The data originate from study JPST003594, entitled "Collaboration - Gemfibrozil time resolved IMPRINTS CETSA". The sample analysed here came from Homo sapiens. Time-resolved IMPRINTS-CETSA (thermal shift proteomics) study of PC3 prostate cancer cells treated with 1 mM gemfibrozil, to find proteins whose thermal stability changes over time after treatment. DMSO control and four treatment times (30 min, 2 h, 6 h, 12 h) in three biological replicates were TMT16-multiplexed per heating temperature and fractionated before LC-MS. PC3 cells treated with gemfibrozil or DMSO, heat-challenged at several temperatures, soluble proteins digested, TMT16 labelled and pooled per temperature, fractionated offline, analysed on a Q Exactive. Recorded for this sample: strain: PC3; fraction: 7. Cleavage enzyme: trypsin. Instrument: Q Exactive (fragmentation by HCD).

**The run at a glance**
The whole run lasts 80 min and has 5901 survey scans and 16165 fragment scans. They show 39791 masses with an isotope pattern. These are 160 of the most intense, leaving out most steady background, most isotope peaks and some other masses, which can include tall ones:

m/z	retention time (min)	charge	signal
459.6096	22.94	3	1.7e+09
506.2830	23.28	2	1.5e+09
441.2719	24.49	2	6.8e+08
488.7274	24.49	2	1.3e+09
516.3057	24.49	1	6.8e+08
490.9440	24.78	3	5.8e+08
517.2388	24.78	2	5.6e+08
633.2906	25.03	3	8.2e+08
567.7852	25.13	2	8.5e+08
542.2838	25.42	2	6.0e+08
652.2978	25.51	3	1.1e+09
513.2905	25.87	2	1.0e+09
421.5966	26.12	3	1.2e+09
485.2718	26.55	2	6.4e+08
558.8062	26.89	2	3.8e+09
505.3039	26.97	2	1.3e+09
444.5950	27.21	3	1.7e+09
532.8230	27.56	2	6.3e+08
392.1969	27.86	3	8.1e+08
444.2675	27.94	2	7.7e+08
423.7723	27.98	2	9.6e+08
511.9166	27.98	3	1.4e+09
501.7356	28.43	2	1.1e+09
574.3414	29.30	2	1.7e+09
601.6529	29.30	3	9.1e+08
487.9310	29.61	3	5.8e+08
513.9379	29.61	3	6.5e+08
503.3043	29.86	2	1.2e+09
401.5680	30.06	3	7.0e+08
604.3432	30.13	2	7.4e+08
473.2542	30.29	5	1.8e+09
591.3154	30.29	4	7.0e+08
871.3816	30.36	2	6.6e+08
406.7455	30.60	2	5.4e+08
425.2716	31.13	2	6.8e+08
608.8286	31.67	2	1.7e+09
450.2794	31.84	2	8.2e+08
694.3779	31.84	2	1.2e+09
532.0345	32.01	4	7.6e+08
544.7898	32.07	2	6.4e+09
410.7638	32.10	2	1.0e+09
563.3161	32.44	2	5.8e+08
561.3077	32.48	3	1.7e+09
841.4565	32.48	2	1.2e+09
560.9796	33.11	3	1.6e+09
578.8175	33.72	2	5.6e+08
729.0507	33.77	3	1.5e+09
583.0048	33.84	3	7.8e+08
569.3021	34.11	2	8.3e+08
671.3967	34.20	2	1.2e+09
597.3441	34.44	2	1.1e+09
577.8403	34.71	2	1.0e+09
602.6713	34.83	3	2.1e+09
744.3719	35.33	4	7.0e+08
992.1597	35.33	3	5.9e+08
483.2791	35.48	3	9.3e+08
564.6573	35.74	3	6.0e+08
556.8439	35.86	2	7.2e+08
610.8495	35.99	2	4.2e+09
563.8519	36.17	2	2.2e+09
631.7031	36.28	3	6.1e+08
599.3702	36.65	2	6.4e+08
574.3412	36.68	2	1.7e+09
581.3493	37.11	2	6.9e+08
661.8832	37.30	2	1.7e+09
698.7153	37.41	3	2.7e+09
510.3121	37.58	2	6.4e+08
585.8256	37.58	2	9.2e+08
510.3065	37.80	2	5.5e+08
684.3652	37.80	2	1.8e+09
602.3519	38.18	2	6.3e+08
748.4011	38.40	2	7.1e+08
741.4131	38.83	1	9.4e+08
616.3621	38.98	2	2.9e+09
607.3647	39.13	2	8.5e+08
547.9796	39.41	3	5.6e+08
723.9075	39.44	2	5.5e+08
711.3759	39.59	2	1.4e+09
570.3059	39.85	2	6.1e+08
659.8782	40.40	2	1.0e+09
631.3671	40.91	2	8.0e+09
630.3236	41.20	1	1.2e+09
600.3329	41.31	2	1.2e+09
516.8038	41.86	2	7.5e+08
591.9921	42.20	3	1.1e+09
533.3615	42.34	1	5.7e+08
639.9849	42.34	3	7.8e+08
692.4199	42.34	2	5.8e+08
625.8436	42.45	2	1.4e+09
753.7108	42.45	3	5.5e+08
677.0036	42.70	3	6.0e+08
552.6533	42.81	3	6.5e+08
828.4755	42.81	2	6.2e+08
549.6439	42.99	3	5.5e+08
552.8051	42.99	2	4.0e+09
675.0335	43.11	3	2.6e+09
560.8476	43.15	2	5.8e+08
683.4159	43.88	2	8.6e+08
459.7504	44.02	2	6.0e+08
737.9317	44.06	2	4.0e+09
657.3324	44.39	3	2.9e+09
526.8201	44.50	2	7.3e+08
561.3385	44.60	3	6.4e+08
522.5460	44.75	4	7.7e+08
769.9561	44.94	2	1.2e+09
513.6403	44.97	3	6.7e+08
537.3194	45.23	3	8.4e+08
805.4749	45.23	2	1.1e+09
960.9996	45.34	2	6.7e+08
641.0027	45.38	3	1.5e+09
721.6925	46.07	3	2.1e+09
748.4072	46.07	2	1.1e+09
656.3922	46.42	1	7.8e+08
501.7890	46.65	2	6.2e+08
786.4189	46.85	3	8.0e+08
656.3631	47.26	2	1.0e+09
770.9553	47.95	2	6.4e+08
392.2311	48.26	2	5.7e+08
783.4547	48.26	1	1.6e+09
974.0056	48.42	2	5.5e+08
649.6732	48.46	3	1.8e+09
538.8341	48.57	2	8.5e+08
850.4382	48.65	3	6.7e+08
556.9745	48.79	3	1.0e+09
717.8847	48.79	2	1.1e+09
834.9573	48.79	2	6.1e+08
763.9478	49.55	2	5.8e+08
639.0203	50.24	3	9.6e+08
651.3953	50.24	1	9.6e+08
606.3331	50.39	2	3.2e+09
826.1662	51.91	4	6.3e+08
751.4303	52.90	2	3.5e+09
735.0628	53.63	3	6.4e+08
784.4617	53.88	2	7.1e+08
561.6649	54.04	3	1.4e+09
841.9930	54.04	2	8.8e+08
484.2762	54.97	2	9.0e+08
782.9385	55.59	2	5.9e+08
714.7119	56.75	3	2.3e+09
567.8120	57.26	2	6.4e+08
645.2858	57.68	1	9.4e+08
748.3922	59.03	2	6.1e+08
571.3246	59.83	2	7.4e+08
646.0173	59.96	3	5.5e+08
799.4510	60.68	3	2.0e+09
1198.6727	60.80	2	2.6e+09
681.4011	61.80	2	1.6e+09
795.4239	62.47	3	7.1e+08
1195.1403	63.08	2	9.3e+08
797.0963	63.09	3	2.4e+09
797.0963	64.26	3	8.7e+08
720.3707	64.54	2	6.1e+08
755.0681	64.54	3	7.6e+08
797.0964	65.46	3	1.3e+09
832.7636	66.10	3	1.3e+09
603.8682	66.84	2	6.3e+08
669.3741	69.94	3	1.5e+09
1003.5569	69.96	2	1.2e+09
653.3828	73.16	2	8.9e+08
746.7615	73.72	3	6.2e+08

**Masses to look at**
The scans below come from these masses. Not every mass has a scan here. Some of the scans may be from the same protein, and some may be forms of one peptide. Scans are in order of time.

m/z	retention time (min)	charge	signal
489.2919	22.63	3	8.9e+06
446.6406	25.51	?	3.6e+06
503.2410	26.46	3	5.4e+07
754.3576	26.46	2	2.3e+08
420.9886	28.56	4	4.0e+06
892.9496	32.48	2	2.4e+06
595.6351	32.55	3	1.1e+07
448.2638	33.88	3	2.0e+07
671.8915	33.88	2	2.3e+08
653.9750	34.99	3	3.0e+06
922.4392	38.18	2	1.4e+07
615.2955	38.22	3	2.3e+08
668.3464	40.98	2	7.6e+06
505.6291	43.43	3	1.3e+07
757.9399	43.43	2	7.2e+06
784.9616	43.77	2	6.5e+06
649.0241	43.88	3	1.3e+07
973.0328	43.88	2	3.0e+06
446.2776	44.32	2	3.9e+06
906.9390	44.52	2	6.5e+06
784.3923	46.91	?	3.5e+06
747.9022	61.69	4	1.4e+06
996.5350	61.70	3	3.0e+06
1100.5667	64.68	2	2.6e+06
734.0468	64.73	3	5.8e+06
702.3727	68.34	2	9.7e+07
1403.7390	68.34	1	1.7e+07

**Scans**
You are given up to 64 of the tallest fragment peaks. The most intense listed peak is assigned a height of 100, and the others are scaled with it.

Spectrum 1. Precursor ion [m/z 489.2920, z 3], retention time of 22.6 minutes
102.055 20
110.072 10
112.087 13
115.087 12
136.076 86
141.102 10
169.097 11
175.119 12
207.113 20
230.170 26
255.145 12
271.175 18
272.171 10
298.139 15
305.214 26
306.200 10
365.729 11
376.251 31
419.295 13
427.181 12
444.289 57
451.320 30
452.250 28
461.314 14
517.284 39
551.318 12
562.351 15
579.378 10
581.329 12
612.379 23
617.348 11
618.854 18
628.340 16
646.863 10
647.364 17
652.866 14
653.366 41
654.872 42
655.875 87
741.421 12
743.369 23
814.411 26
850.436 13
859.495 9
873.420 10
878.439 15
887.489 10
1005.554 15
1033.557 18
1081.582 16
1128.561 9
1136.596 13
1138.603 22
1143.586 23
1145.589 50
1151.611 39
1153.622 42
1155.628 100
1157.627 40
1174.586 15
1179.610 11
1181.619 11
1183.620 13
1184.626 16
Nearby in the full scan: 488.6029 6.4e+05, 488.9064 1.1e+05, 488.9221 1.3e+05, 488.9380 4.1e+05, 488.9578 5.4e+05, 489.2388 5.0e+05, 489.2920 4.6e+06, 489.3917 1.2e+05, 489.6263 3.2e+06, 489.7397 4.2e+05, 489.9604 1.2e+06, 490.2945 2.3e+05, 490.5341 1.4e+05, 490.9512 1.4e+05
Peptide call: [+304.2071]-RPAEEQK[+304.2071]
Reliability: 0.90
Annotated peaks:
m/z 102.055: immonium E
m/z 112.087: immonium R-NH3
m/z 271.175: b2-NH3²⁺
m/z 305.214: cleaved tag
m/z 306.200: b3-H2O²⁺
m/z 451.320: y1
m/z 461.314: b1
m/z 562.351: y2-NH3
m/z 579.378: y2
m/z 612.379: b3-NH3
m/z 741.421: b4-NH3
m/z 859.495: a5
m/z 887.489: b5
m/z 1005.554: y6

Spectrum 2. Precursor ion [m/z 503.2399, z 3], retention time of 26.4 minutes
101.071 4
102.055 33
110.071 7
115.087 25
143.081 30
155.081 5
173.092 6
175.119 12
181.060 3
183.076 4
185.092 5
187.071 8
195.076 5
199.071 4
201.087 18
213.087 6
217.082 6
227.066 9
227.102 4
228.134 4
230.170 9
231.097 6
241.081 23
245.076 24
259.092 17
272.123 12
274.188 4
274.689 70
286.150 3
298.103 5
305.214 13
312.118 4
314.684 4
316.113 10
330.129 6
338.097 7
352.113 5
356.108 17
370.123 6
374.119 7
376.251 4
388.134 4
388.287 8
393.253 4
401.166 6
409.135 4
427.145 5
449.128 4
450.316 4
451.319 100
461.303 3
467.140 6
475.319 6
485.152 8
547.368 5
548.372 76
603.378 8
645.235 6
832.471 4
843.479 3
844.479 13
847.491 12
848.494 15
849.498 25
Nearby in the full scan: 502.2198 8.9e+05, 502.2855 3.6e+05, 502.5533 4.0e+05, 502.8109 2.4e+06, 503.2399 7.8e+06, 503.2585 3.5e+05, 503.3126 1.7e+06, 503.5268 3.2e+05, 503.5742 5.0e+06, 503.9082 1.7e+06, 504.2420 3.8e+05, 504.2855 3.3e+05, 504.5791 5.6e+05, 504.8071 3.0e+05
Peptide call: AAEEEDEADPK[+304.2071]
Reliability: 0.99
Annotated peaks:
m/z 102.055: immonium E
m/z 115.087: a2
m/z 143.081: b2
m/z 173.092: int(AE-CO)
m/z 183.076: int(AE-H2O)
m/z 185.092: int(DP-CO)
m/z 187.071: int(AD)
m/z 201.087: int(AE)
m/z 213.087: int(DP)
m/z 217.082: int(ED-CO)
m/z 227.066: int(ED-H2O)
m/z 231.097: int(EE-CO)
m/z 241.081: int(EE-H2O)
m/z 245.076: int(ED)
m/z 259.092: int(EE)
m/z 272.123: b3
m/z 274.689: y2²⁺
m/z 298.103: int(DEA-H2O)
m/z 305.214: cleaved tag
m/z 312.118: int(AEE-H2O)
m/z 316.113: int(DEA)
m/z 330.129: int(AEE)
m/z 356.108: int(EED-H2O)
m/z 370.123: int(EEE-H2O)
m/z 374.119: int(EED)
m/z 388.134: int(EEE)
m/z 401.166: b4
m/z 451.319: y1
m/z 548.372: y2
m/z 645.235: b6

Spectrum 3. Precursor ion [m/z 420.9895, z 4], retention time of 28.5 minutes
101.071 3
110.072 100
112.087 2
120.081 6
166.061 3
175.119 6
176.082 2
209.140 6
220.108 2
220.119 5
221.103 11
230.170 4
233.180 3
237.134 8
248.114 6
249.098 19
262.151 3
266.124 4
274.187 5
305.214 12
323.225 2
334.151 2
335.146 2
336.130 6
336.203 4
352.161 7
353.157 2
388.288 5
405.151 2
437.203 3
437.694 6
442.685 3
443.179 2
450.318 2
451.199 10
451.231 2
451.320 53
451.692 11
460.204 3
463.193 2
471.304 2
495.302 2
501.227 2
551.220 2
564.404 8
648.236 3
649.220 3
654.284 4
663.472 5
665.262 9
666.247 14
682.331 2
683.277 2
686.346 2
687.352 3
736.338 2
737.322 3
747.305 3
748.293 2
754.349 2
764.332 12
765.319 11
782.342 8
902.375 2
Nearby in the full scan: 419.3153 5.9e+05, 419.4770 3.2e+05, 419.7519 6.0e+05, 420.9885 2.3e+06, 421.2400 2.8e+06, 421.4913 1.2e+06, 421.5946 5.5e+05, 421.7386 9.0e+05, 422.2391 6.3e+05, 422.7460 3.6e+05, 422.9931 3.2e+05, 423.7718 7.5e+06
Peptide call: QHSSQDVHVVLK[+304.2071]
Reliability: 0.99
Annotated peaks:
m/z 101.071: a1
m/z 110.072: immonium H
m/z 209.140: int(VH-CO)
m/z 237.134: int(VH)
m/z 248.114: b2-H2O
m/z 249.098: b2-NH3
m/z 266.124: b2
m/z 305.214: cleaved tag
m/z 335.146: b3-H2O
m/z 336.130: b3-NH3
m/z 336.203: int(VHV)
m/z 352.161: int(DVH)
m/z 353.157: b3
m/z 451.199: b8-H2O²⁺
m/z 451.231: int(DVHV)
m/z 451.320: y1
m/z 451.692: b8-NH3²⁺
m/z 460.204: b8²⁺
m/z 501.227: b9-NH3²⁺
m/z 551.220: b5-NH3
m/z 564.404: y2
m/z 663.472: y3
m/z 665.262: b6-H2O
m/z 666.247: b6-NH3
m/z 683.277: b6
m/z 754.349: a7
m/z 764.332: b7-H2O
m/z 765.319: b7-NH3
m/z 782.342: b7
m/z 902.375: b8-NH3

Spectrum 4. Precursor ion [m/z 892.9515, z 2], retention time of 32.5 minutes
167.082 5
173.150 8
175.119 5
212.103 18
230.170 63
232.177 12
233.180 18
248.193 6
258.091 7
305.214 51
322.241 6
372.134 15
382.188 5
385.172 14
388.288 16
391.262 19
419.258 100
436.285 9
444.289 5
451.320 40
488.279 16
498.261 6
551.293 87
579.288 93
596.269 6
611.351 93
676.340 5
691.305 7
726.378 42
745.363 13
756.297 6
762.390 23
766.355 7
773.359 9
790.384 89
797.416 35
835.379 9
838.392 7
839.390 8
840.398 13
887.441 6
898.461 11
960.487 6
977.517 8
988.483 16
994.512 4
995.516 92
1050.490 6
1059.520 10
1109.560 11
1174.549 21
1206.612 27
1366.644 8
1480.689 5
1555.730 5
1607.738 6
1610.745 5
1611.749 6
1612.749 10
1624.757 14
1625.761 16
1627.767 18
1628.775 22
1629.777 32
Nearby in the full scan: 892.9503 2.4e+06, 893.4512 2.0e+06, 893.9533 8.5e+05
Peptide call: [+304.2071]-NC[+57.0215]PNPTADC[+57.0215]K[+304.2071]
Reliability: 0.99
Annotated peaks:
m/z 212.103: int(PN)
m/z 258.091: int(C[+57.0215]P)
m/z 305.214: cleaved tag
m/z 372.134: int(C[+57.0215]PN)
m/z 385.172: int(PTAD)
m/z 391.262: a1
m/z 419.258: b1
m/z 451.320: y1
m/z 498.261: y6²⁺
m/z 551.293: a2
m/z 579.288: b2
m/z 596.269: int(PNPTAD)
m/z 611.351: y2
m/z 676.340: b3
m/z 726.378: y3
m/z 762.390: a4
m/z 773.359: b4-NH3
m/z 790.384: b4
m/z 797.416: y4
m/z 887.441: b5
m/z 898.461: y5
m/z 960.487: a6
m/z 988.483: b6
m/z 995.516: y6
m/z 1059.520: b7
m/z 1109.560: y7
m/z 1174.549: b8
m/z 1206.612: y8
m/z 1366.644: y9

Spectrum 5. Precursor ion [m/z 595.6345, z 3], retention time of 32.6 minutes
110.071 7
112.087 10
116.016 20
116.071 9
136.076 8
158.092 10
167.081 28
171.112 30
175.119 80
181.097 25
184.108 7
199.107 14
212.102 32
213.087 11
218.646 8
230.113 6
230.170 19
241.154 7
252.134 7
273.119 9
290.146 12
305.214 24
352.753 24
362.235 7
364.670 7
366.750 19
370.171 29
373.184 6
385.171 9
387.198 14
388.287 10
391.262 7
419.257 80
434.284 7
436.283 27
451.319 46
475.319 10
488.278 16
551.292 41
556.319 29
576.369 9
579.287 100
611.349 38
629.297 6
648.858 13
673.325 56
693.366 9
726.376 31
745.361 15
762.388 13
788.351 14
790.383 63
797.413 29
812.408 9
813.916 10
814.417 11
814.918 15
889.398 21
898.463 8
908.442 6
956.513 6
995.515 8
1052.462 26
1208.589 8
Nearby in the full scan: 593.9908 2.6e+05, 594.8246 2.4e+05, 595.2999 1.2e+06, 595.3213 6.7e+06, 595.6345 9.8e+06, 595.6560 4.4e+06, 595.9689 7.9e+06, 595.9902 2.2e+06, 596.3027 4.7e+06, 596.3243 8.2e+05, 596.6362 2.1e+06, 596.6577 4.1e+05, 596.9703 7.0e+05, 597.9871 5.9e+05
The same neutral mass as scan 4, in a different charge state and at about the same time. Recurring here: scan 4's b2, b4, y1, y2, y3, y4, y5 and y6.
Peptide call: [+304.2071]-NC[+57.0215]PNPTADC[+57.0215]K[+304.2071]
Reliability: 0.99
Annotated peaks:
m/z 305.214: cleaved tag
m/z 385.171: int(PTAD)
m/z 391.262: a1
m/z 419.257: b1
m/z 451.319: y1
m/z 551.292: a2
m/z 579.287: b2
m/z 611.349: y2
m/z 726.376: y3
m/z 762.388: a4
m/z 790.383: b4
m/z 797.413: y4
m/z 898.463: y5
m/z 995.515: y6

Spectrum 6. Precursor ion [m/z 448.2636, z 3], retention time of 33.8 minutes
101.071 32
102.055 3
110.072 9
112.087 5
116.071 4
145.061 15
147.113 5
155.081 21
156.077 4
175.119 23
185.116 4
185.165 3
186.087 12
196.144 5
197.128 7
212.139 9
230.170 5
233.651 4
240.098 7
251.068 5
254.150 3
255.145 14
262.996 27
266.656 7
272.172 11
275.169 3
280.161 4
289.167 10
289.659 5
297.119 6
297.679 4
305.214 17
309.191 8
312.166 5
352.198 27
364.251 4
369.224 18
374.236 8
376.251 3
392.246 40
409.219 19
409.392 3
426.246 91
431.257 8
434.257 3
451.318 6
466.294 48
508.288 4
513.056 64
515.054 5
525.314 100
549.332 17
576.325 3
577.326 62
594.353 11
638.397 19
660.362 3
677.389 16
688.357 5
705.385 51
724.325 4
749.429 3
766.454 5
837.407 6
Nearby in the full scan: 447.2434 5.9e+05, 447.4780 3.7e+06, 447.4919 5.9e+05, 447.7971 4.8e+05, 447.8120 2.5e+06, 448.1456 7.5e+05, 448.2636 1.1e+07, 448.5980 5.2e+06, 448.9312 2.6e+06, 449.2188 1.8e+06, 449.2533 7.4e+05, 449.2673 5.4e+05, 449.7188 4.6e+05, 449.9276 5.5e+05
Peptide call: [+304.2071]-SGQQIVGPPR
Reliability: 0.99
Annotated peaks:
m/z 101.071: immonium Q
m/z 112.087: immonium R-NH3
m/z 155.081: int(GP)
m/z 175.119: y1
m/z 185.116: y3²⁺
m/z 186.087: int(GQ)
m/z 254.150: int(VGP)
m/z 255.145: y2-NH3
m/z 272.172: y2
m/z 305.214: cleaved tag
m/z 352.198: y3-NH3
m/z 364.251: a1
m/z 369.224: y3
m/z 392.246: b1
m/z 409.219: y4-NH3
m/z 426.246: y4
m/z 431.257: b2-H2O
m/z 508.288: y5-NH3
m/z 525.314: y5
m/z 549.332: a3
m/z 577.326: b3
m/z 638.397: y6
m/z 677.389: a4
m/z 688.357: b4-NH3
m/z 705.385: b4
m/z 749.429: y7-NH3
m/z 766.454: y7

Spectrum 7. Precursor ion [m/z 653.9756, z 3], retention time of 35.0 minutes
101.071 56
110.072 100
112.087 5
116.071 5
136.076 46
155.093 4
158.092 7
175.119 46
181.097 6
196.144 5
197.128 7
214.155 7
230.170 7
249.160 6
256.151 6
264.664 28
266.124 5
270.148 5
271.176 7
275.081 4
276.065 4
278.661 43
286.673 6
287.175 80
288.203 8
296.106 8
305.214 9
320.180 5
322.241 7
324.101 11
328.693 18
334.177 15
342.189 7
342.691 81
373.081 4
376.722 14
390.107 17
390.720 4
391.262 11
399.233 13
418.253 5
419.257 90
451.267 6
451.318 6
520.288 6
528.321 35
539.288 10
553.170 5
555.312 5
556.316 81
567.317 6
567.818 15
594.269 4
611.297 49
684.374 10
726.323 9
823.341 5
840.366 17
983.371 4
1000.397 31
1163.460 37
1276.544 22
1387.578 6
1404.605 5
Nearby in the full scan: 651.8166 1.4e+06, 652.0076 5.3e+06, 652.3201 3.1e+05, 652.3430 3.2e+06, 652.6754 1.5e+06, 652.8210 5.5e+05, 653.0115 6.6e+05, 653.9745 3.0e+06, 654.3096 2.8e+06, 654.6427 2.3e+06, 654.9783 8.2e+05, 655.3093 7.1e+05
Peptide call: [+304.2071]-NHQLYC[+57.0215]NDC[+57.0215]YLR
Reliability: 0.99
Annotated peaks:
m/z 101.071: immonium Q
m/z 110.072: immonium H
m/z 112.087: immonium R-NH3
m/z 136.076: immonium Y
m/z 158.092: y1-NH3
m/z 175.119: y1
m/z 266.124: int(HQ)
m/z 270.148: b2-NH3²⁺
m/z 271.176: y2-NH3
m/z 275.081: int(C[+57.0215]N)
m/z 276.065: int(DC[+57.0215])
m/z 278.661: b2²⁺
m/z 288.203: y2
m/z 296.106: int(YC[+57.0215]-CO)
m/z 305.214: cleaved tag
m/z 324.101: int(YC[+57.0215])
m/z 334.177: b3-NH3²⁺
m/z 342.691: b3²⁺
m/z 390.107: int(C[+57.0215]ND)
m/z 390.720: b4-NH3²⁺
m/z 391.262: a1
m/z 399.233: b4²⁺
m/z 419.257: b1
m/z 451.267: y3
m/z 528.321: a2
m/z 539.288: b2-NH3
m/z 553.170: int(YC[+57.0215]ND)
m/z 556.316: b2
m/z 594.269: y4-NH3
m/z 611.297: y4
m/z 684.374: b3
m/z 726.323: y5
m/z 823.341: y6-NH3
m/z 840.366: y6
m/z 983.371: y7-NH3
m/z 1000.397: y7
m/z 1163.460: y8
m/z 1276.544: y9
m/z 1387.578: y10-NH3
m/z 1404.605: y10

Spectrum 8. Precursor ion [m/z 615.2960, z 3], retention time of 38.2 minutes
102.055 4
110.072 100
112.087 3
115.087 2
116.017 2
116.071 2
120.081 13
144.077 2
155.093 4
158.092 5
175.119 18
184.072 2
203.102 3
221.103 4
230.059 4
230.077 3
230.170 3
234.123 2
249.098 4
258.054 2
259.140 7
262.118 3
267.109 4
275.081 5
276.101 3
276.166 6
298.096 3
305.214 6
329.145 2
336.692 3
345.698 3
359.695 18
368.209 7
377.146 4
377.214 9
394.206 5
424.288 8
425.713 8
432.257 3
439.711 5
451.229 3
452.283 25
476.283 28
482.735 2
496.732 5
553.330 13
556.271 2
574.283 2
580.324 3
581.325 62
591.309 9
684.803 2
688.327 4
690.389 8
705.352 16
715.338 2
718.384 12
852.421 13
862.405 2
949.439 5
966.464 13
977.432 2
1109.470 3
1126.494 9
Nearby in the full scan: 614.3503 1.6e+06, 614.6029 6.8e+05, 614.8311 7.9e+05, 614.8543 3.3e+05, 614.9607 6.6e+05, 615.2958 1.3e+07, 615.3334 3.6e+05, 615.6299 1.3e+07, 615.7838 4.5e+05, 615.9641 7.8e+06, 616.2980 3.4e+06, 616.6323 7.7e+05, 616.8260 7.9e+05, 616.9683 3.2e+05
Peptide call: [+304.2071]-FEHC[+57.0215]NFNDVTTR
Reliability: 0.99
Annotated peaks:
m/z 102.055: immonium E
m/z 110.072: immonium H
m/z 112.087: immonium R-NH3
m/z 120.081: immonium F
m/z 158.092: y1-NH3
m/z 175.119: y1
m/z 203.102: int(TT)
m/z 230.077: int(ND)
m/z 234.123: int(NF-CO)
m/z 249.098: int(EH-H2O)
m/z 259.140: y2-NH3
m/z 262.118: int(NF)
m/z 267.109: int(EH)
m/z 275.081: int(C[+57.0215]N)
m/z 276.166: y2
m/z 298.096: int(HC[+57.0215])
m/z 305.214: cleaved tag
m/z 329.145: int(NDV)
m/z 359.695: b3²⁺
m/z 377.146: int(FND)
m/z 377.214: y3
m/z 424.288: a1
m/z 439.711: b4²⁺
m/z 452.283: b1
m/z 476.283: y4
m/z 496.732: b5²⁺
m/z 553.330: a2
m/z 574.283: y5-NH3
m/z 581.325: b2
m/z 591.309: y5
m/z 684.803: b8²⁺
m/z 688.327: y6-NH3
m/z 690.389: a3
m/z 705.352: y6
m/z 718.384: b3
m/z 852.421: y7
m/z 949.439: y8-NH3
m/z 966.464: y8
m/z 1109.470: y9-NH3
m/z 1126.494: y9

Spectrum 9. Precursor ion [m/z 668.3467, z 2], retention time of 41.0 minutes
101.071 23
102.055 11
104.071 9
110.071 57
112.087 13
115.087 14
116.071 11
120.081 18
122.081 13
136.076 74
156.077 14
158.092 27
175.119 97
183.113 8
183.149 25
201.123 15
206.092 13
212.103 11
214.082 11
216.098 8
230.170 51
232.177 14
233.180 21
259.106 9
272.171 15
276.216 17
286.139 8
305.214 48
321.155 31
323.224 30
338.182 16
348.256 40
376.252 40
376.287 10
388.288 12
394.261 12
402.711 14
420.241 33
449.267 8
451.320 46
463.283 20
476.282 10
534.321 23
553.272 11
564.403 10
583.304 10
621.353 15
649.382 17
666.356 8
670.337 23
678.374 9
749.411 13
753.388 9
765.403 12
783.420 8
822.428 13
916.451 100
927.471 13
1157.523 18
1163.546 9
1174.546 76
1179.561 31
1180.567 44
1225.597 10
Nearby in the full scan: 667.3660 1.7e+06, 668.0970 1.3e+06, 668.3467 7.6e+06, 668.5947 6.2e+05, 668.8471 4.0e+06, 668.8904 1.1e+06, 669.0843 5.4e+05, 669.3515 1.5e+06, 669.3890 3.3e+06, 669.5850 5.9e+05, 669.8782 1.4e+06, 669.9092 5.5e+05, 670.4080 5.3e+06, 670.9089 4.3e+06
Peptide call: [+304.2071]-DYSLSGAYR
Reliability: 0.99
Annotated peaks:
m/z 112.087: immonium R-NH3
m/z 136.076: immonium Y
m/z 158.092: y1-NH3
m/z 175.119: y1
m/z 216.098: int(SGA)
m/z 305.214: cleaved tag
m/z 321.155: y2-NH3
m/z 338.182: y2
m/z 420.241: b1
m/z 553.272: y5
m/z 583.304: b2
m/z 666.356: y6
m/z 670.337: b3
m/z 753.388: y7
m/z 765.403: b4-H2O
m/z 783.420: b4
m/z 916.451: y8
m/z 927.471: b6

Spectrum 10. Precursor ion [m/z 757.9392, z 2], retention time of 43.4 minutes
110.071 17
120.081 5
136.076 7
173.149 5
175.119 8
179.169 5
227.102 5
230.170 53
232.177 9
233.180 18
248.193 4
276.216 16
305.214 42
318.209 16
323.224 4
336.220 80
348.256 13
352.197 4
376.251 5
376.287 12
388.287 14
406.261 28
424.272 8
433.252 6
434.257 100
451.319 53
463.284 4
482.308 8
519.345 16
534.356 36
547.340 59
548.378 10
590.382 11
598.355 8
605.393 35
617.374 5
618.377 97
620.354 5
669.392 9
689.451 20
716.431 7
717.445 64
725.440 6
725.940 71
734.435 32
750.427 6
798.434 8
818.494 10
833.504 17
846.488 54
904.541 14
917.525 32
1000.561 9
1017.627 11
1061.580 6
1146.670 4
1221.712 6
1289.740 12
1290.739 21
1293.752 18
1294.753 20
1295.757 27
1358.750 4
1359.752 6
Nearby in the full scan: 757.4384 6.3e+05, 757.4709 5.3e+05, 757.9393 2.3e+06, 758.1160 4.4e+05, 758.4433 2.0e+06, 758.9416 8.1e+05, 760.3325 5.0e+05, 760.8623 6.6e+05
Peptide call: [+304.2071]-ELAVEAM[+15.9949]K[+304.2071]
Reliability: 0.99
Annotated peaks:
m/z 305.214: cleaved tag
m/z 406.261: a1
m/z 434.257: b1
m/z 451.319: y1
m/z 519.345: a2
m/z 534.356: y2-CH4SO
m/z 547.340: b2
m/z 590.382: a3
m/z 598.355: y2
m/z 605.393: y3-CH4SO
m/z 618.377: b3
m/z 669.392: y3
m/z 689.451: a4
m/z 717.445: b4
m/z 725.940: prec-CH4SO²⁺
m/z 734.435: y4-CH4SO
m/z 798.434: y4
m/z 818.494: a5
m/z 833.504: y5-CH4SO
m/z 846.488: b5
m/z 904.541: y6-CH4SO
m/z 917.525: b6
m/z 1000.561: b7-CH4SO
m/z 1017.627: y7-CH4SO

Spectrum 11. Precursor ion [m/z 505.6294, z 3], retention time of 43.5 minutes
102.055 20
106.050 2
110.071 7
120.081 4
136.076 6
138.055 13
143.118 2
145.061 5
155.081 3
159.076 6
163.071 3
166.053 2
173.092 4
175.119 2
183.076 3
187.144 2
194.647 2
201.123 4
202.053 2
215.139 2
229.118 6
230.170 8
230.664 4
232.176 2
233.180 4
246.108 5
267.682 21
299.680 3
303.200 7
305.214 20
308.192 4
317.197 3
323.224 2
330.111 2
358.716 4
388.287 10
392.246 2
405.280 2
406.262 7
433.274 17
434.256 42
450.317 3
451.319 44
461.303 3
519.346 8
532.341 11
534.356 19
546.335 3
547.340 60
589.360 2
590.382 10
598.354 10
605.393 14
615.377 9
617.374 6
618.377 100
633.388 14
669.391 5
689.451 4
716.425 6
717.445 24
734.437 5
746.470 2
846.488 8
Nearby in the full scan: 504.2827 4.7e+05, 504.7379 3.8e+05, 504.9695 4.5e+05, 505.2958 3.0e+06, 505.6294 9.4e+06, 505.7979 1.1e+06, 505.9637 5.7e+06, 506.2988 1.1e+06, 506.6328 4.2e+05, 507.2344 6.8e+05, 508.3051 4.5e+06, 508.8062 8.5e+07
Same neutral mass as scan 10, in a different charge state and at about the same time. The peaks in common include that scan's b1, b2, b3, b4, b5, y1, y2 and y3.
Peptide call: [+304.2071]-ELAVEAM[+15.9949]K[+304.2071]
Reliability: 0.99
Annotated peaks:
m/z 102.055: immonium E
m/z 201.123: int(VE-CO)
m/z 229.118: int(VE)
m/z 267.682: y2-CH4SO²⁺
m/z 299.680: y2²⁺
m/z 305.214: cleaved tag
m/z 406.262: a1
m/z 434.256: b1
m/z 451.319: y1
m/z 519.346: a2
m/z 534.356: y2-CH4SO
m/z 547.340: b2
m/z 590.382: a3
m/z 598.354: y2
m/z 605.393: y3-CH4SO
m/z 618.377: b3
m/z 669.391: y3
m/z 689.451: a4
m/z 717.445: b4
m/z 734.437: y4-CH4SO
m/z 846.488: b5

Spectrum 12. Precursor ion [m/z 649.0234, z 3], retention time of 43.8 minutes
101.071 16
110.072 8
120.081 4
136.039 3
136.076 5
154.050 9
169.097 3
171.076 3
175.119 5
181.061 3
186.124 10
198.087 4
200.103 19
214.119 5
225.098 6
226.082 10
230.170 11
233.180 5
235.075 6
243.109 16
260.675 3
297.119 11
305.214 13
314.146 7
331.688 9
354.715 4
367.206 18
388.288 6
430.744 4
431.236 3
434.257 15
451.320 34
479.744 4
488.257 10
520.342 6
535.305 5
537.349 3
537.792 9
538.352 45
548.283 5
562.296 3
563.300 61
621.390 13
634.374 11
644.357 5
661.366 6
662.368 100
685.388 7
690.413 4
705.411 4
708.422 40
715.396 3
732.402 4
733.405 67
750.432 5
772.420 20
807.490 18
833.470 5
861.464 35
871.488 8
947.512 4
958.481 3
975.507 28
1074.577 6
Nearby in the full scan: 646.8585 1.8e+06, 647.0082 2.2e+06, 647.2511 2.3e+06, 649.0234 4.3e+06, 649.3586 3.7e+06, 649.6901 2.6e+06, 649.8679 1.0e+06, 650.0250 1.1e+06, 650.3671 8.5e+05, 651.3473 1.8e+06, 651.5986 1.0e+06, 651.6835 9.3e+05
Peptide call: [+304.2071]-EEVAQNVVSM[+15.9949]SK[+304.2071]
Reliability: 0.99
Annotated peaks:
m/z 101.071: immonium Q
m/z 186.124: int(NV-CO)
m/z 200.103: int(AQ)
m/z 214.119: int(NV)
m/z 235.075: int(SM[+15.9949])
m/z 243.109: int(QN)
m/z 260.675: y2-H2O²⁺
m/z 305.214: cleaved tag
m/z 314.146: int(AQN)
m/z 434.257: b1
m/z 451.320: y1
m/z 520.342: y2-H2O
m/z 535.305: a2
m/z 538.352: y2
m/z 563.300: b2
m/z 621.390: y3-CH4SO
m/z 634.374: a3
m/z 644.357: b3-H2O
m/z 662.368: b3
m/z 685.388: y3
m/z 705.411: a4
m/z 708.422: y4-CH4SO
m/z 715.396: b4-H2O
m/z 733.405: b4
m/z 772.420: y4
m/z 807.490: y5-CH4SO
m/z 833.470: a5
m/z 861.464: b5
m/z 871.488: y5
m/z 947.512: a6
m/z 958.481: b6-NH3
m/z 975.507: b6
m/z 1074.577: b7

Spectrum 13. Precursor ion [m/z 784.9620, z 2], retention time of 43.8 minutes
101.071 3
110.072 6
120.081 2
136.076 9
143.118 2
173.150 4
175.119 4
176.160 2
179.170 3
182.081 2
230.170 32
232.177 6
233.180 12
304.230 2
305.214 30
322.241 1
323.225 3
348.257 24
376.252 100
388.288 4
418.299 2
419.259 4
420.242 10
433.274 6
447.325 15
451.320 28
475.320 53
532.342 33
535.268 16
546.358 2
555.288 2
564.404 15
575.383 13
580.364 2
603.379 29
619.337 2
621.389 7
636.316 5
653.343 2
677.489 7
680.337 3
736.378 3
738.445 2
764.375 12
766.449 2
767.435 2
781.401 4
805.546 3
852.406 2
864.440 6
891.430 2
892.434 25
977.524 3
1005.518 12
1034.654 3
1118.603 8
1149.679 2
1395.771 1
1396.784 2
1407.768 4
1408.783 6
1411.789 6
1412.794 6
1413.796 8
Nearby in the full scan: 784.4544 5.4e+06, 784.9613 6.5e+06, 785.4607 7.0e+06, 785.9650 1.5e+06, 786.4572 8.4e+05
Peptide call: [+304.2071]-DDTQQILK[+304.2071]
Reliability: 0.99
Annotated peaks:
m/z 101.071: immonium Q
m/z 305.214: cleaved tag
m/z 420.242: b1
m/z 451.320: y1
m/z 535.268: b2
m/z 564.404: y2
m/z 636.316: b3
m/z 677.489: y3
m/z 736.378: a4
m/z 764.375: b4
m/z 805.546: y4
m/z 864.440: a5
m/z 892.434: b5
m/z 977.524: a6
m/z 1005.518: b6
m/z 1034.654: y6
m/z 1118.603: b7
m/z 1149.679: y7

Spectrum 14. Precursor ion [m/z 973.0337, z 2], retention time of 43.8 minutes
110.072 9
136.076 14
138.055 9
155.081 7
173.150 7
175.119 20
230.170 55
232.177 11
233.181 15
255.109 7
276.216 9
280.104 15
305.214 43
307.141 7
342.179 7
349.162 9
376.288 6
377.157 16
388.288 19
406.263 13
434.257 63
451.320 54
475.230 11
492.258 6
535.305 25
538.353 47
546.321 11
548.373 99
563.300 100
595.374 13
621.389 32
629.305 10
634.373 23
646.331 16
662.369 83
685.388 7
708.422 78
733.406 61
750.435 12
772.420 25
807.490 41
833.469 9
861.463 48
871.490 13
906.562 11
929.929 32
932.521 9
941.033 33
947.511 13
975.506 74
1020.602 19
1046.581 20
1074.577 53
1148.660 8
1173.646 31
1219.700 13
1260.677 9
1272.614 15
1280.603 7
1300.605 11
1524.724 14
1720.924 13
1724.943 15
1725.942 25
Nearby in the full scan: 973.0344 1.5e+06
The same neutral mass as scan 12, at another charge and at about the same time. The peaks in common include that scan's b5, b6, b7, y1, y2, y3, y4 and y5.
Peptide call: [+304.2071]-EEVAQNVVSM[+15.9949]SK[+304.2071]
Reliability: 0.99
Annotated peaks:
m/z 305.214: cleaved tag
m/z 342.179: int(QNV)
m/z 406.263: a1
m/z 434.257: b1
m/z 451.320: y1
m/z 535.305: a2
m/z 538.353: y2
m/z 563.300: b2
m/z 621.389: y3-CH4SO
m/z 634.373: a3
m/z 662.369: b3
m/z 685.388: y3
m/z 708.422: y4-CH4SO
m/z 733.406: b4
m/z 772.420: y4
m/z 807.490: y5-CH4SO
m/z 833.469: a5
m/z 861.463: b5
m/z 871.490: y5
m/z 906.562: y6-CH4SO
m/z 941.033: prec-CH4SO²⁺
m/z 947.511: a6
m/z 975.506: b6
m/z 1020.602: y7-CH4SO
m/z 1046.581: a7
m/z 1074.577: b7
m/z 1148.660: y8-CH4SO
m/z 1173.646: b8
m/z 1219.700: y9-CH4SO
m/z 1260.677: b9

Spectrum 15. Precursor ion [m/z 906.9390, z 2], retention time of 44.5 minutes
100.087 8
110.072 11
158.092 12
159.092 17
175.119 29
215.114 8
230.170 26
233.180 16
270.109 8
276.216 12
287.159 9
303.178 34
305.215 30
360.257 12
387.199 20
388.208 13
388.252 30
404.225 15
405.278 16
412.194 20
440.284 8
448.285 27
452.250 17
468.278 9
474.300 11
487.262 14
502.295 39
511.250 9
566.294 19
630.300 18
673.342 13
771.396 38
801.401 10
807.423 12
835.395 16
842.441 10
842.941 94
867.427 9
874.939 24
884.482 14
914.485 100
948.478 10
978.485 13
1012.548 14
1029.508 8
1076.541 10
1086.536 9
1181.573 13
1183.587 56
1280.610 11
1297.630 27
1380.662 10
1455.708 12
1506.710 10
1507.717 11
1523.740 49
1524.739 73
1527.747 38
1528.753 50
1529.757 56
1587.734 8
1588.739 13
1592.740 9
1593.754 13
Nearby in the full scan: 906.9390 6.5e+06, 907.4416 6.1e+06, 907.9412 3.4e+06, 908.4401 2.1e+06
Peptide call: [+304.2071]-M[+15.9949]NPGDLQWM[+15.9949]TAGR
Reliability: 0.99
Annotated peaks:
m/z 158.092: y1-NH3
m/z 159.092: immonium W
m/z 175.119: y1
m/z 215.114: y2-NH3
m/z 303.178: y3
m/z 305.215: cleaved tag
m/z 387.199: y4-NH3
m/z 404.225: y4
m/z 452.250: b1
m/z 487.262: y5-CH4SO
m/z 502.295: b2-CH4SO
m/z 566.294: b2
m/z 673.342: y6-CH4SO
m/z 771.396: b5-CH4SO
m/z 801.401: y7-CH4SO
m/z 835.395: b5
m/z 874.939: prec-CH4SO²⁺
m/z 884.482: b6-CH4SO
m/z 914.485: y8-CH4SO
m/z 948.478: b6
m/z 978.485: y8
m/z 1029.508: y9-CH4SO
m/z 1076.541: b7
m/z 1086.536: y10-CH4SO
m/z 1183.587: y11-CH4SO
m/z 1297.630: y12-CH4SO

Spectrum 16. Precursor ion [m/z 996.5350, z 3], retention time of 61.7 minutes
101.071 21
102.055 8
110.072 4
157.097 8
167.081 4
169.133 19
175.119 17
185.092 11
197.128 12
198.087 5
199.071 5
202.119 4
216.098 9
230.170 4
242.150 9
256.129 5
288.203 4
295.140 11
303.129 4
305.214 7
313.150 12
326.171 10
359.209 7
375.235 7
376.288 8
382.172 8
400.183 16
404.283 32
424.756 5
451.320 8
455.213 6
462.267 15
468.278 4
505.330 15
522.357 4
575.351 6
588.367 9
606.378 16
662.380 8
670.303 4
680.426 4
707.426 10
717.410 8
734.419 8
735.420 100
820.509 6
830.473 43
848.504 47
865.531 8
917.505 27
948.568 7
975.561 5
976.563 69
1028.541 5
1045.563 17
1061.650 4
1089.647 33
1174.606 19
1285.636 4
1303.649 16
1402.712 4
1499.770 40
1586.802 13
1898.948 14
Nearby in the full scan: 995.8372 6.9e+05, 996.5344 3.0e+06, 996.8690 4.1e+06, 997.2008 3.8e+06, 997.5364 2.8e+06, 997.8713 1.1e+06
Peptide call: [+304.2071]-VTTEIQLPSQSPVEEQSPASLSSLR
Reliability: 0.99
Annotated peaks:
m/z 101.071: immonium Q
m/z 102.055: immonium E
m/z 157.097: int(PS-CO)
m/z 167.081: int(PS-H2O)
m/z 169.133: int(PV-CO)
m/z 175.119: y1
m/z 185.092: int(PS)
m/z 197.128: int(PV)
m/z 198.087: int(SQ-H2O)
m/z 216.098: int(SQ)
m/z 242.150: int(IQ)
m/z 256.129: int(SPA)
m/z 288.203: y2
m/z 295.140: int(PSQ-H2O)
m/z 303.129: int(SQS)
m/z 305.214: cleaved tag
m/z 313.150: int(PSQ)
m/z 326.171: int(PVE)
m/z 375.235: y3
m/z 376.288: a1
m/z 400.183: int(PSQS)
m/z 404.283: b1
m/z 455.213: int(PVEE)
m/z 462.267: y4
m/z 505.330: b2
m/z 575.351: y5
m/z 588.367: b3-H2O
m/z 606.378: b3
m/z 662.380: y6
m/z 670.303: int(PVEEQS)
m/z 707.426: a4
m/z 717.410: b4-H2O
m/z 735.420: b4
m/z 820.509: a5
m/z 830.473: y8
m/z 848.504: b5
m/z 917.505: y9
m/z 948.568: a6
m/z 976.563: b6
m/z 1028.541: y10-NH3
m/z 1045.563: y10
m/z 1061.650: a7
m/z 1089.647: b7
m/z 1174.606: y11
m/z 1285.636: y12-H2O
m/z 1303.649: y12
m/z 1402.712: y13
m/z 1499.770: y14
m/z 1586.802: y15
m/z 1898.948: y18

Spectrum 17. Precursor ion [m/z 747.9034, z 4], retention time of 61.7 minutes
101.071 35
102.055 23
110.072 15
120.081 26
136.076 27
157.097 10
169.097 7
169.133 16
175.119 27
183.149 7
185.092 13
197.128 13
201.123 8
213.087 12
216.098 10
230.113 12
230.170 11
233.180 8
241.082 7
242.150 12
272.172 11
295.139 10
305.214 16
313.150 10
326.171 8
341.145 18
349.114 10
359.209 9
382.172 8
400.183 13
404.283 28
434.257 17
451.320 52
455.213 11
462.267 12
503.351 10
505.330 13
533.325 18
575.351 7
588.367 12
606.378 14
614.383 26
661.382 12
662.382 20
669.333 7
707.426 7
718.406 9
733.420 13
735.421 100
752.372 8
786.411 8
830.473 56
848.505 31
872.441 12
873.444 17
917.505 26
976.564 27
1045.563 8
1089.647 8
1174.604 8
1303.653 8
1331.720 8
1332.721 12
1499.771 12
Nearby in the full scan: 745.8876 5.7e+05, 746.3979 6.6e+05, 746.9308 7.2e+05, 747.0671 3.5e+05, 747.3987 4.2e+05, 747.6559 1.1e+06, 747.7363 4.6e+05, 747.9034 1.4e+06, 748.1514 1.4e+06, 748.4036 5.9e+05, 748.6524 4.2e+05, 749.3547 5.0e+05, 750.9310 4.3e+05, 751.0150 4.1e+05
Peptide call: [+304.2071]-VTTEIQLPSQSPVEEQSPASLSSLR picked at isotope +1
Reliability: 0.99
Annotated peaks:
m/z 101.071: immonium Q
m/z 102.055: immonium E
m/z 157.097: int(PS-CO)
m/z 169.097: int(PA)
m/z 169.133: int(PV-CO)
m/z 175.119: y1
m/z 185.092: int(PS)
m/z 197.128: int(PV)
m/z 201.123: int(SL)
m/z 216.098: int(SQ)
m/z 242.150: int(IQ)
m/z 295.139: int(PSQ-H2O)
m/z 305.214: cleaved tag
m/z 313.150: int(PSQ)
m/z 326.171: int(PVE)
m/z 400.183: int(PSQS)
m/z 404.283: b1
m/z 455.213: int(PVEE)
m/z 462.267: y4
m/z 505.330: b2
m/z 575.351: y5
m/z 588.367: b3-H2O
m/z 606.378: b3
m/z 662.382: y6
m/z 707.426: a4
m/z 733.420: y7
m/z 735.421: b4
m/z 830.473: y8
m/z 848.505: b5
m/z 917.505: y9
m/z 976.564: b6
m/z 1045.563: y10
m/z 1089.647: b7
m/z 1174.604: y11
m/z 1303.653: y12
m/z 1499.771: y14

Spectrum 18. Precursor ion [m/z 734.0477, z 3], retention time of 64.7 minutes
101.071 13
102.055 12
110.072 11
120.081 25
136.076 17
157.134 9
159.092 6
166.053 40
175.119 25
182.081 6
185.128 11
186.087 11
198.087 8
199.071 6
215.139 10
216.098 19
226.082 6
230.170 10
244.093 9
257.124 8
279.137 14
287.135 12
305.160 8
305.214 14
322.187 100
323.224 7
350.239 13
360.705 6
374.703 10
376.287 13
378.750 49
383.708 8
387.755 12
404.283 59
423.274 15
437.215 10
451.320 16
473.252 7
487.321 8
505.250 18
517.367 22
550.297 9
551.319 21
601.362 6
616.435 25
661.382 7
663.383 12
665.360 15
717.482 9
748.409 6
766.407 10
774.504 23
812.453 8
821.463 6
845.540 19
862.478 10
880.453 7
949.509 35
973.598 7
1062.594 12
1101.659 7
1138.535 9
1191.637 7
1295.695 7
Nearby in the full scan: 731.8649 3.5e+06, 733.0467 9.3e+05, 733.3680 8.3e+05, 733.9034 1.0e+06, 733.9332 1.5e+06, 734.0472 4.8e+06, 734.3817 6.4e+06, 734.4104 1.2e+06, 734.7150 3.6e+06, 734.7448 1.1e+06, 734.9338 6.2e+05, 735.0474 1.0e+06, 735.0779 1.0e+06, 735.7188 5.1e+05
Peptide call: [+304.2071]-VM[+15.9949]NTNEEISQAILDFR
Reliability: 0.99
Annotated peaks:
m/z 101.071: immonium Q
m/z 102.055: immonium E
m/z 120.081: immonium F
m/z 157.134: int(AI-CO)
m/z 175.119: y1
m/z 185.128: int(AI)
m/z 198.087: int(NT-H2O)
m/z 216.098: int(NT)
m/z 226.082: int(NE-H2O)
m/z 244.093: int(NE)
m/z 287.135: int(SQA)
m/z 305.160: y2-NH3
m/z 305.214: cleaved tag
m/z 322.187: y2
m/z 376.287: a1
m/z 404.283: b1
m/z 437.215: y3
m/z 487.321: b2-CH4SO
m/z 550.297: y4
m/z 551.319: b2
m/z 601.362: b3-CH4SO
m/z 663.383: y5
m/z 665.360: b3
m/z 766.407: b4
m/z 862.478: y7
m/z 880.453: b5
m/z 949.509: y8
m/z 1062.594: y9
m/z 1138.535: b7
m/z 1191.637: y10

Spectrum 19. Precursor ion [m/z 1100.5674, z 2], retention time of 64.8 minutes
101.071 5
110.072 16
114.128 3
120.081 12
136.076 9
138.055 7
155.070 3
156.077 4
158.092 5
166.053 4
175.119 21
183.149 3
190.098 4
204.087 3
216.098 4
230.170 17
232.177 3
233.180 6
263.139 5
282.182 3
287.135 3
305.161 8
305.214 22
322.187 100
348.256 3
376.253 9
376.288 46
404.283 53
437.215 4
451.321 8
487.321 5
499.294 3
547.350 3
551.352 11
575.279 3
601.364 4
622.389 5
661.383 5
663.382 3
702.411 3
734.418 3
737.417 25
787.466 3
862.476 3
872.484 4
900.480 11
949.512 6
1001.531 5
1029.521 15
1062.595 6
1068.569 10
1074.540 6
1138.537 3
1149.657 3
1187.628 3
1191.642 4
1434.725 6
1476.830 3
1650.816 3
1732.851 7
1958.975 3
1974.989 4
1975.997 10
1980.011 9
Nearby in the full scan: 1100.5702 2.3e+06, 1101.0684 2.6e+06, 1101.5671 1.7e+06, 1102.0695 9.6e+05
Same neutral mass as scan 18, in a different charge state and at about the same time. The peaks in common include scan 18's y1, y2, y3, y5, y7, y8, y9 and y10.
Peptide call: [+304.2071]-VM[+15.9949]NTNEEISQAILDFR
Reliability: 0.99
Annotated peaks:
m/z 101.071: immonium Q
m/z 120.081: immonium F
m/z 158.092: y1-NH3
m/z 175.119: y1
m/z 216.098: int(NT)
m/z 287.135: int(SQA)
m/z 305.161: y2-NH3
m/z 305.214: cleaved tag
m/z 322.187: y2
m/z 376.288: a1
m/z 404.283: b1
m/z 437.215: y3
m/z 487.321: b2-CH4SO
m/z 601.364: b3-CH4SO
m/z 663.382: y5
m/z 702.411: b4-CH4SO
m/z 734.418: y6
m/z 862.476: y7
m/z 949.512: y8
m/z 1062.595: y9
m/z 1068.569: prec-CH4SO²⁺
m/z 1074.540: b7-CH4SO
m/z 1138.537: b7
m/z 1187.628: b8-CH4SO
m/z 1191.642: y10
m/z 1434.725: y12
m/z 1732.851: y15-CH4SO

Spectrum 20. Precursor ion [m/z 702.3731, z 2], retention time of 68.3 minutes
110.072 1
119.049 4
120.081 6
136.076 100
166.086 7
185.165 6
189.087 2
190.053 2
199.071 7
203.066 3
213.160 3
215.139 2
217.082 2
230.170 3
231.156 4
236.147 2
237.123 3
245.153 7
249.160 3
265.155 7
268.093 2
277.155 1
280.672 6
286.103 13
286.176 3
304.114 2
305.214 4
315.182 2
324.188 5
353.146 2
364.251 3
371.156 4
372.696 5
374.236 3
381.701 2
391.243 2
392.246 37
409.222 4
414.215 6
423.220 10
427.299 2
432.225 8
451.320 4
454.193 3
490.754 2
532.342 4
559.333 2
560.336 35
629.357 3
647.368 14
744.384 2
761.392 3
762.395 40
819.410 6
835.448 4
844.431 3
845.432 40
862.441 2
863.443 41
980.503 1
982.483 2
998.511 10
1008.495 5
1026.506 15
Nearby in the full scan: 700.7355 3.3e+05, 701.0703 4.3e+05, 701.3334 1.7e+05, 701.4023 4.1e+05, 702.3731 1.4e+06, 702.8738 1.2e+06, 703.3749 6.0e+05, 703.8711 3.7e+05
Peptide call: [+304.2071]-SPASDTYIVF
Reliability: 0.99
Annotated peaks:
m/z 120.081: immonium F
m/z 136.076: immonium Y
m/z 166.086: y1
m/z 185.165: int(IV-CO)
m/z 189.087: int(DT-CO)
m/z 199.071: int(DT-H2O)
m/z 203.066: int(SD)
m/z 213.160: int(IV)
m/z 217.082: int(DT)
m/z 249.160: int(YI-CO)
m/z 265.155: y2
m/z 277.155: int(YI)
m/z 286.103: int(SDT-H2O)
m/z 304.114: int(SDT)
m/z 305.214: cleaved tag
m/z 364.251: a1
m/z 371.156: int(PASD)
m/z 392.246: b1
m/z 532.342: a3
m/z 560.336: b3
m/z 629.357: b4-H2O
m/z 647.368: b4
m/z 744.384: b5-H2O
m/z 762.395: b5
m/z 835.448: a6
m/z 845.432: b6-H2O
m/z 863.443: b6
m/z 998.511: a7
m/z 1008.495: b7-H2O
m/z 1026.506: b7

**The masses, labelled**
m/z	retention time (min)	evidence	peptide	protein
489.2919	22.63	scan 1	[+304.2071]-RPAEEQK[+304.2071]	LMO7
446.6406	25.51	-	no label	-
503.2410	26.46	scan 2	AAEEEDEADPK[+304.2071]	PTMS
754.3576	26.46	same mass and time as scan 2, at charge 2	AAEEEDEADPK[+304.2071]	PTMS
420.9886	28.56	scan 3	QHSSQDVHVVLK[+304.2071]	NSFL1C
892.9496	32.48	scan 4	[+304.2071]-NC[+57.0215]PNPTADC[+57.0215]K[+304.2071]	CD59
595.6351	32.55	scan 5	[+304.2071]-NC[+57.0215]PNPTADC[+57.0215]K[+304.2071]	CD59
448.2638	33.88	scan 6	[+304.2071]-SGQQIVGPPR	NSFL1C
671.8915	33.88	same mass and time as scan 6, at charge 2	[+304.2071]-SGQQIVGPPR	NSFL1C
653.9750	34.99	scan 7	[+304.2071]-NHQLYC[+57.0215]NDC[+57.0215]YLR	LMO7
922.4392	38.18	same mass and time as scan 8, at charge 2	[+304.2071]-FEHC[+57.0215]NFNDVTTR	CD59
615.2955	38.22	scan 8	[+304.2071]-FEHC[+57.0215]NFNDVTTR	CD59
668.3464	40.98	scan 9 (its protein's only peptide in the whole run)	[+304.2071]-DYSLSGAYR	PUS7 (rests on one peptide)
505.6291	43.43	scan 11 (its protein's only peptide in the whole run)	[+304.2071]-ELAVEAM[+15.9949]K[+304.2071]	FBLIM1 (rests on one peptide)
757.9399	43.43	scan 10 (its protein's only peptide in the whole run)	[+304.2071]-ELAVEAM[+15.9949]K[+304.2071]	FBLIM1 (rests on one peptide)
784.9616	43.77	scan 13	[+304.2071]-DDTQQILK[+304.2071]	NMI
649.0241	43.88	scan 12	[+304.2071]-EEVAQNVVSM[+15.9949]SK[+304.2071]	NMI
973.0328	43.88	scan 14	[+304.2071]-EEVAQNVVSM[+15.9949]SK[+304.2071]	NMI
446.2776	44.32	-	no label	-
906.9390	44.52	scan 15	[+304.2071]-M[+15.9949]NPGDLQWM[+15.9949]TAGR	PIR
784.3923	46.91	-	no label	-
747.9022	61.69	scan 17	[+304.2071]-VTTEIQLPSQSPVEEQSPASLSSLR picked at isotope +1	LMO7
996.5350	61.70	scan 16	[+304.2071]-VTTEIQLPSQSPVEEQSPASLSSLR	LMO7
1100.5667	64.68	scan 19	[+304.2071]-VM[+15.9949]NTNEEISQAILDFR	PIR
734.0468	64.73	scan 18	[+304.2071]-VM[+15.9949]NTNEEISQAILDFR	PIR
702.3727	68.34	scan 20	[+304.2071]-SPASDTYIVF	NACA
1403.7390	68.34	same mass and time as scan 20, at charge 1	[+304.2071]-SPASDTYIVF	NACA

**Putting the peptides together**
- Scans 1, 7, 16 and 17: 3 peptides of LIM domain only protein 7 (LMO7, Q8WWI1). These scans cover residues 857-881, 1372-1378 and 1663-1674 of its 1683 residues.
- Scans 3 and 6: 2 peptides of NSFL1 cofactor p47 (NSFL1C, Q9UNZ2). These scans cover residues 102-111 and 174-185 of its 370 residues.
- Scans 4, 5 and 8: 2 peptides of CD59 glycoprotein (CD59, P13987). These scans cover residues 30-39 and 67-78 of its 128 residues.
- Scans 12, 13 and 14: 2 peptides of N-myc-interactor (NMI, Q13287). These scans cover residues 6-13 and 112-123 of its 307 residues.
- Scans 15, 18 and 19: 2 peptides of Pirin (PIR, O00625). These scans cover residues 85-97 and 257-272 of its 290 residues.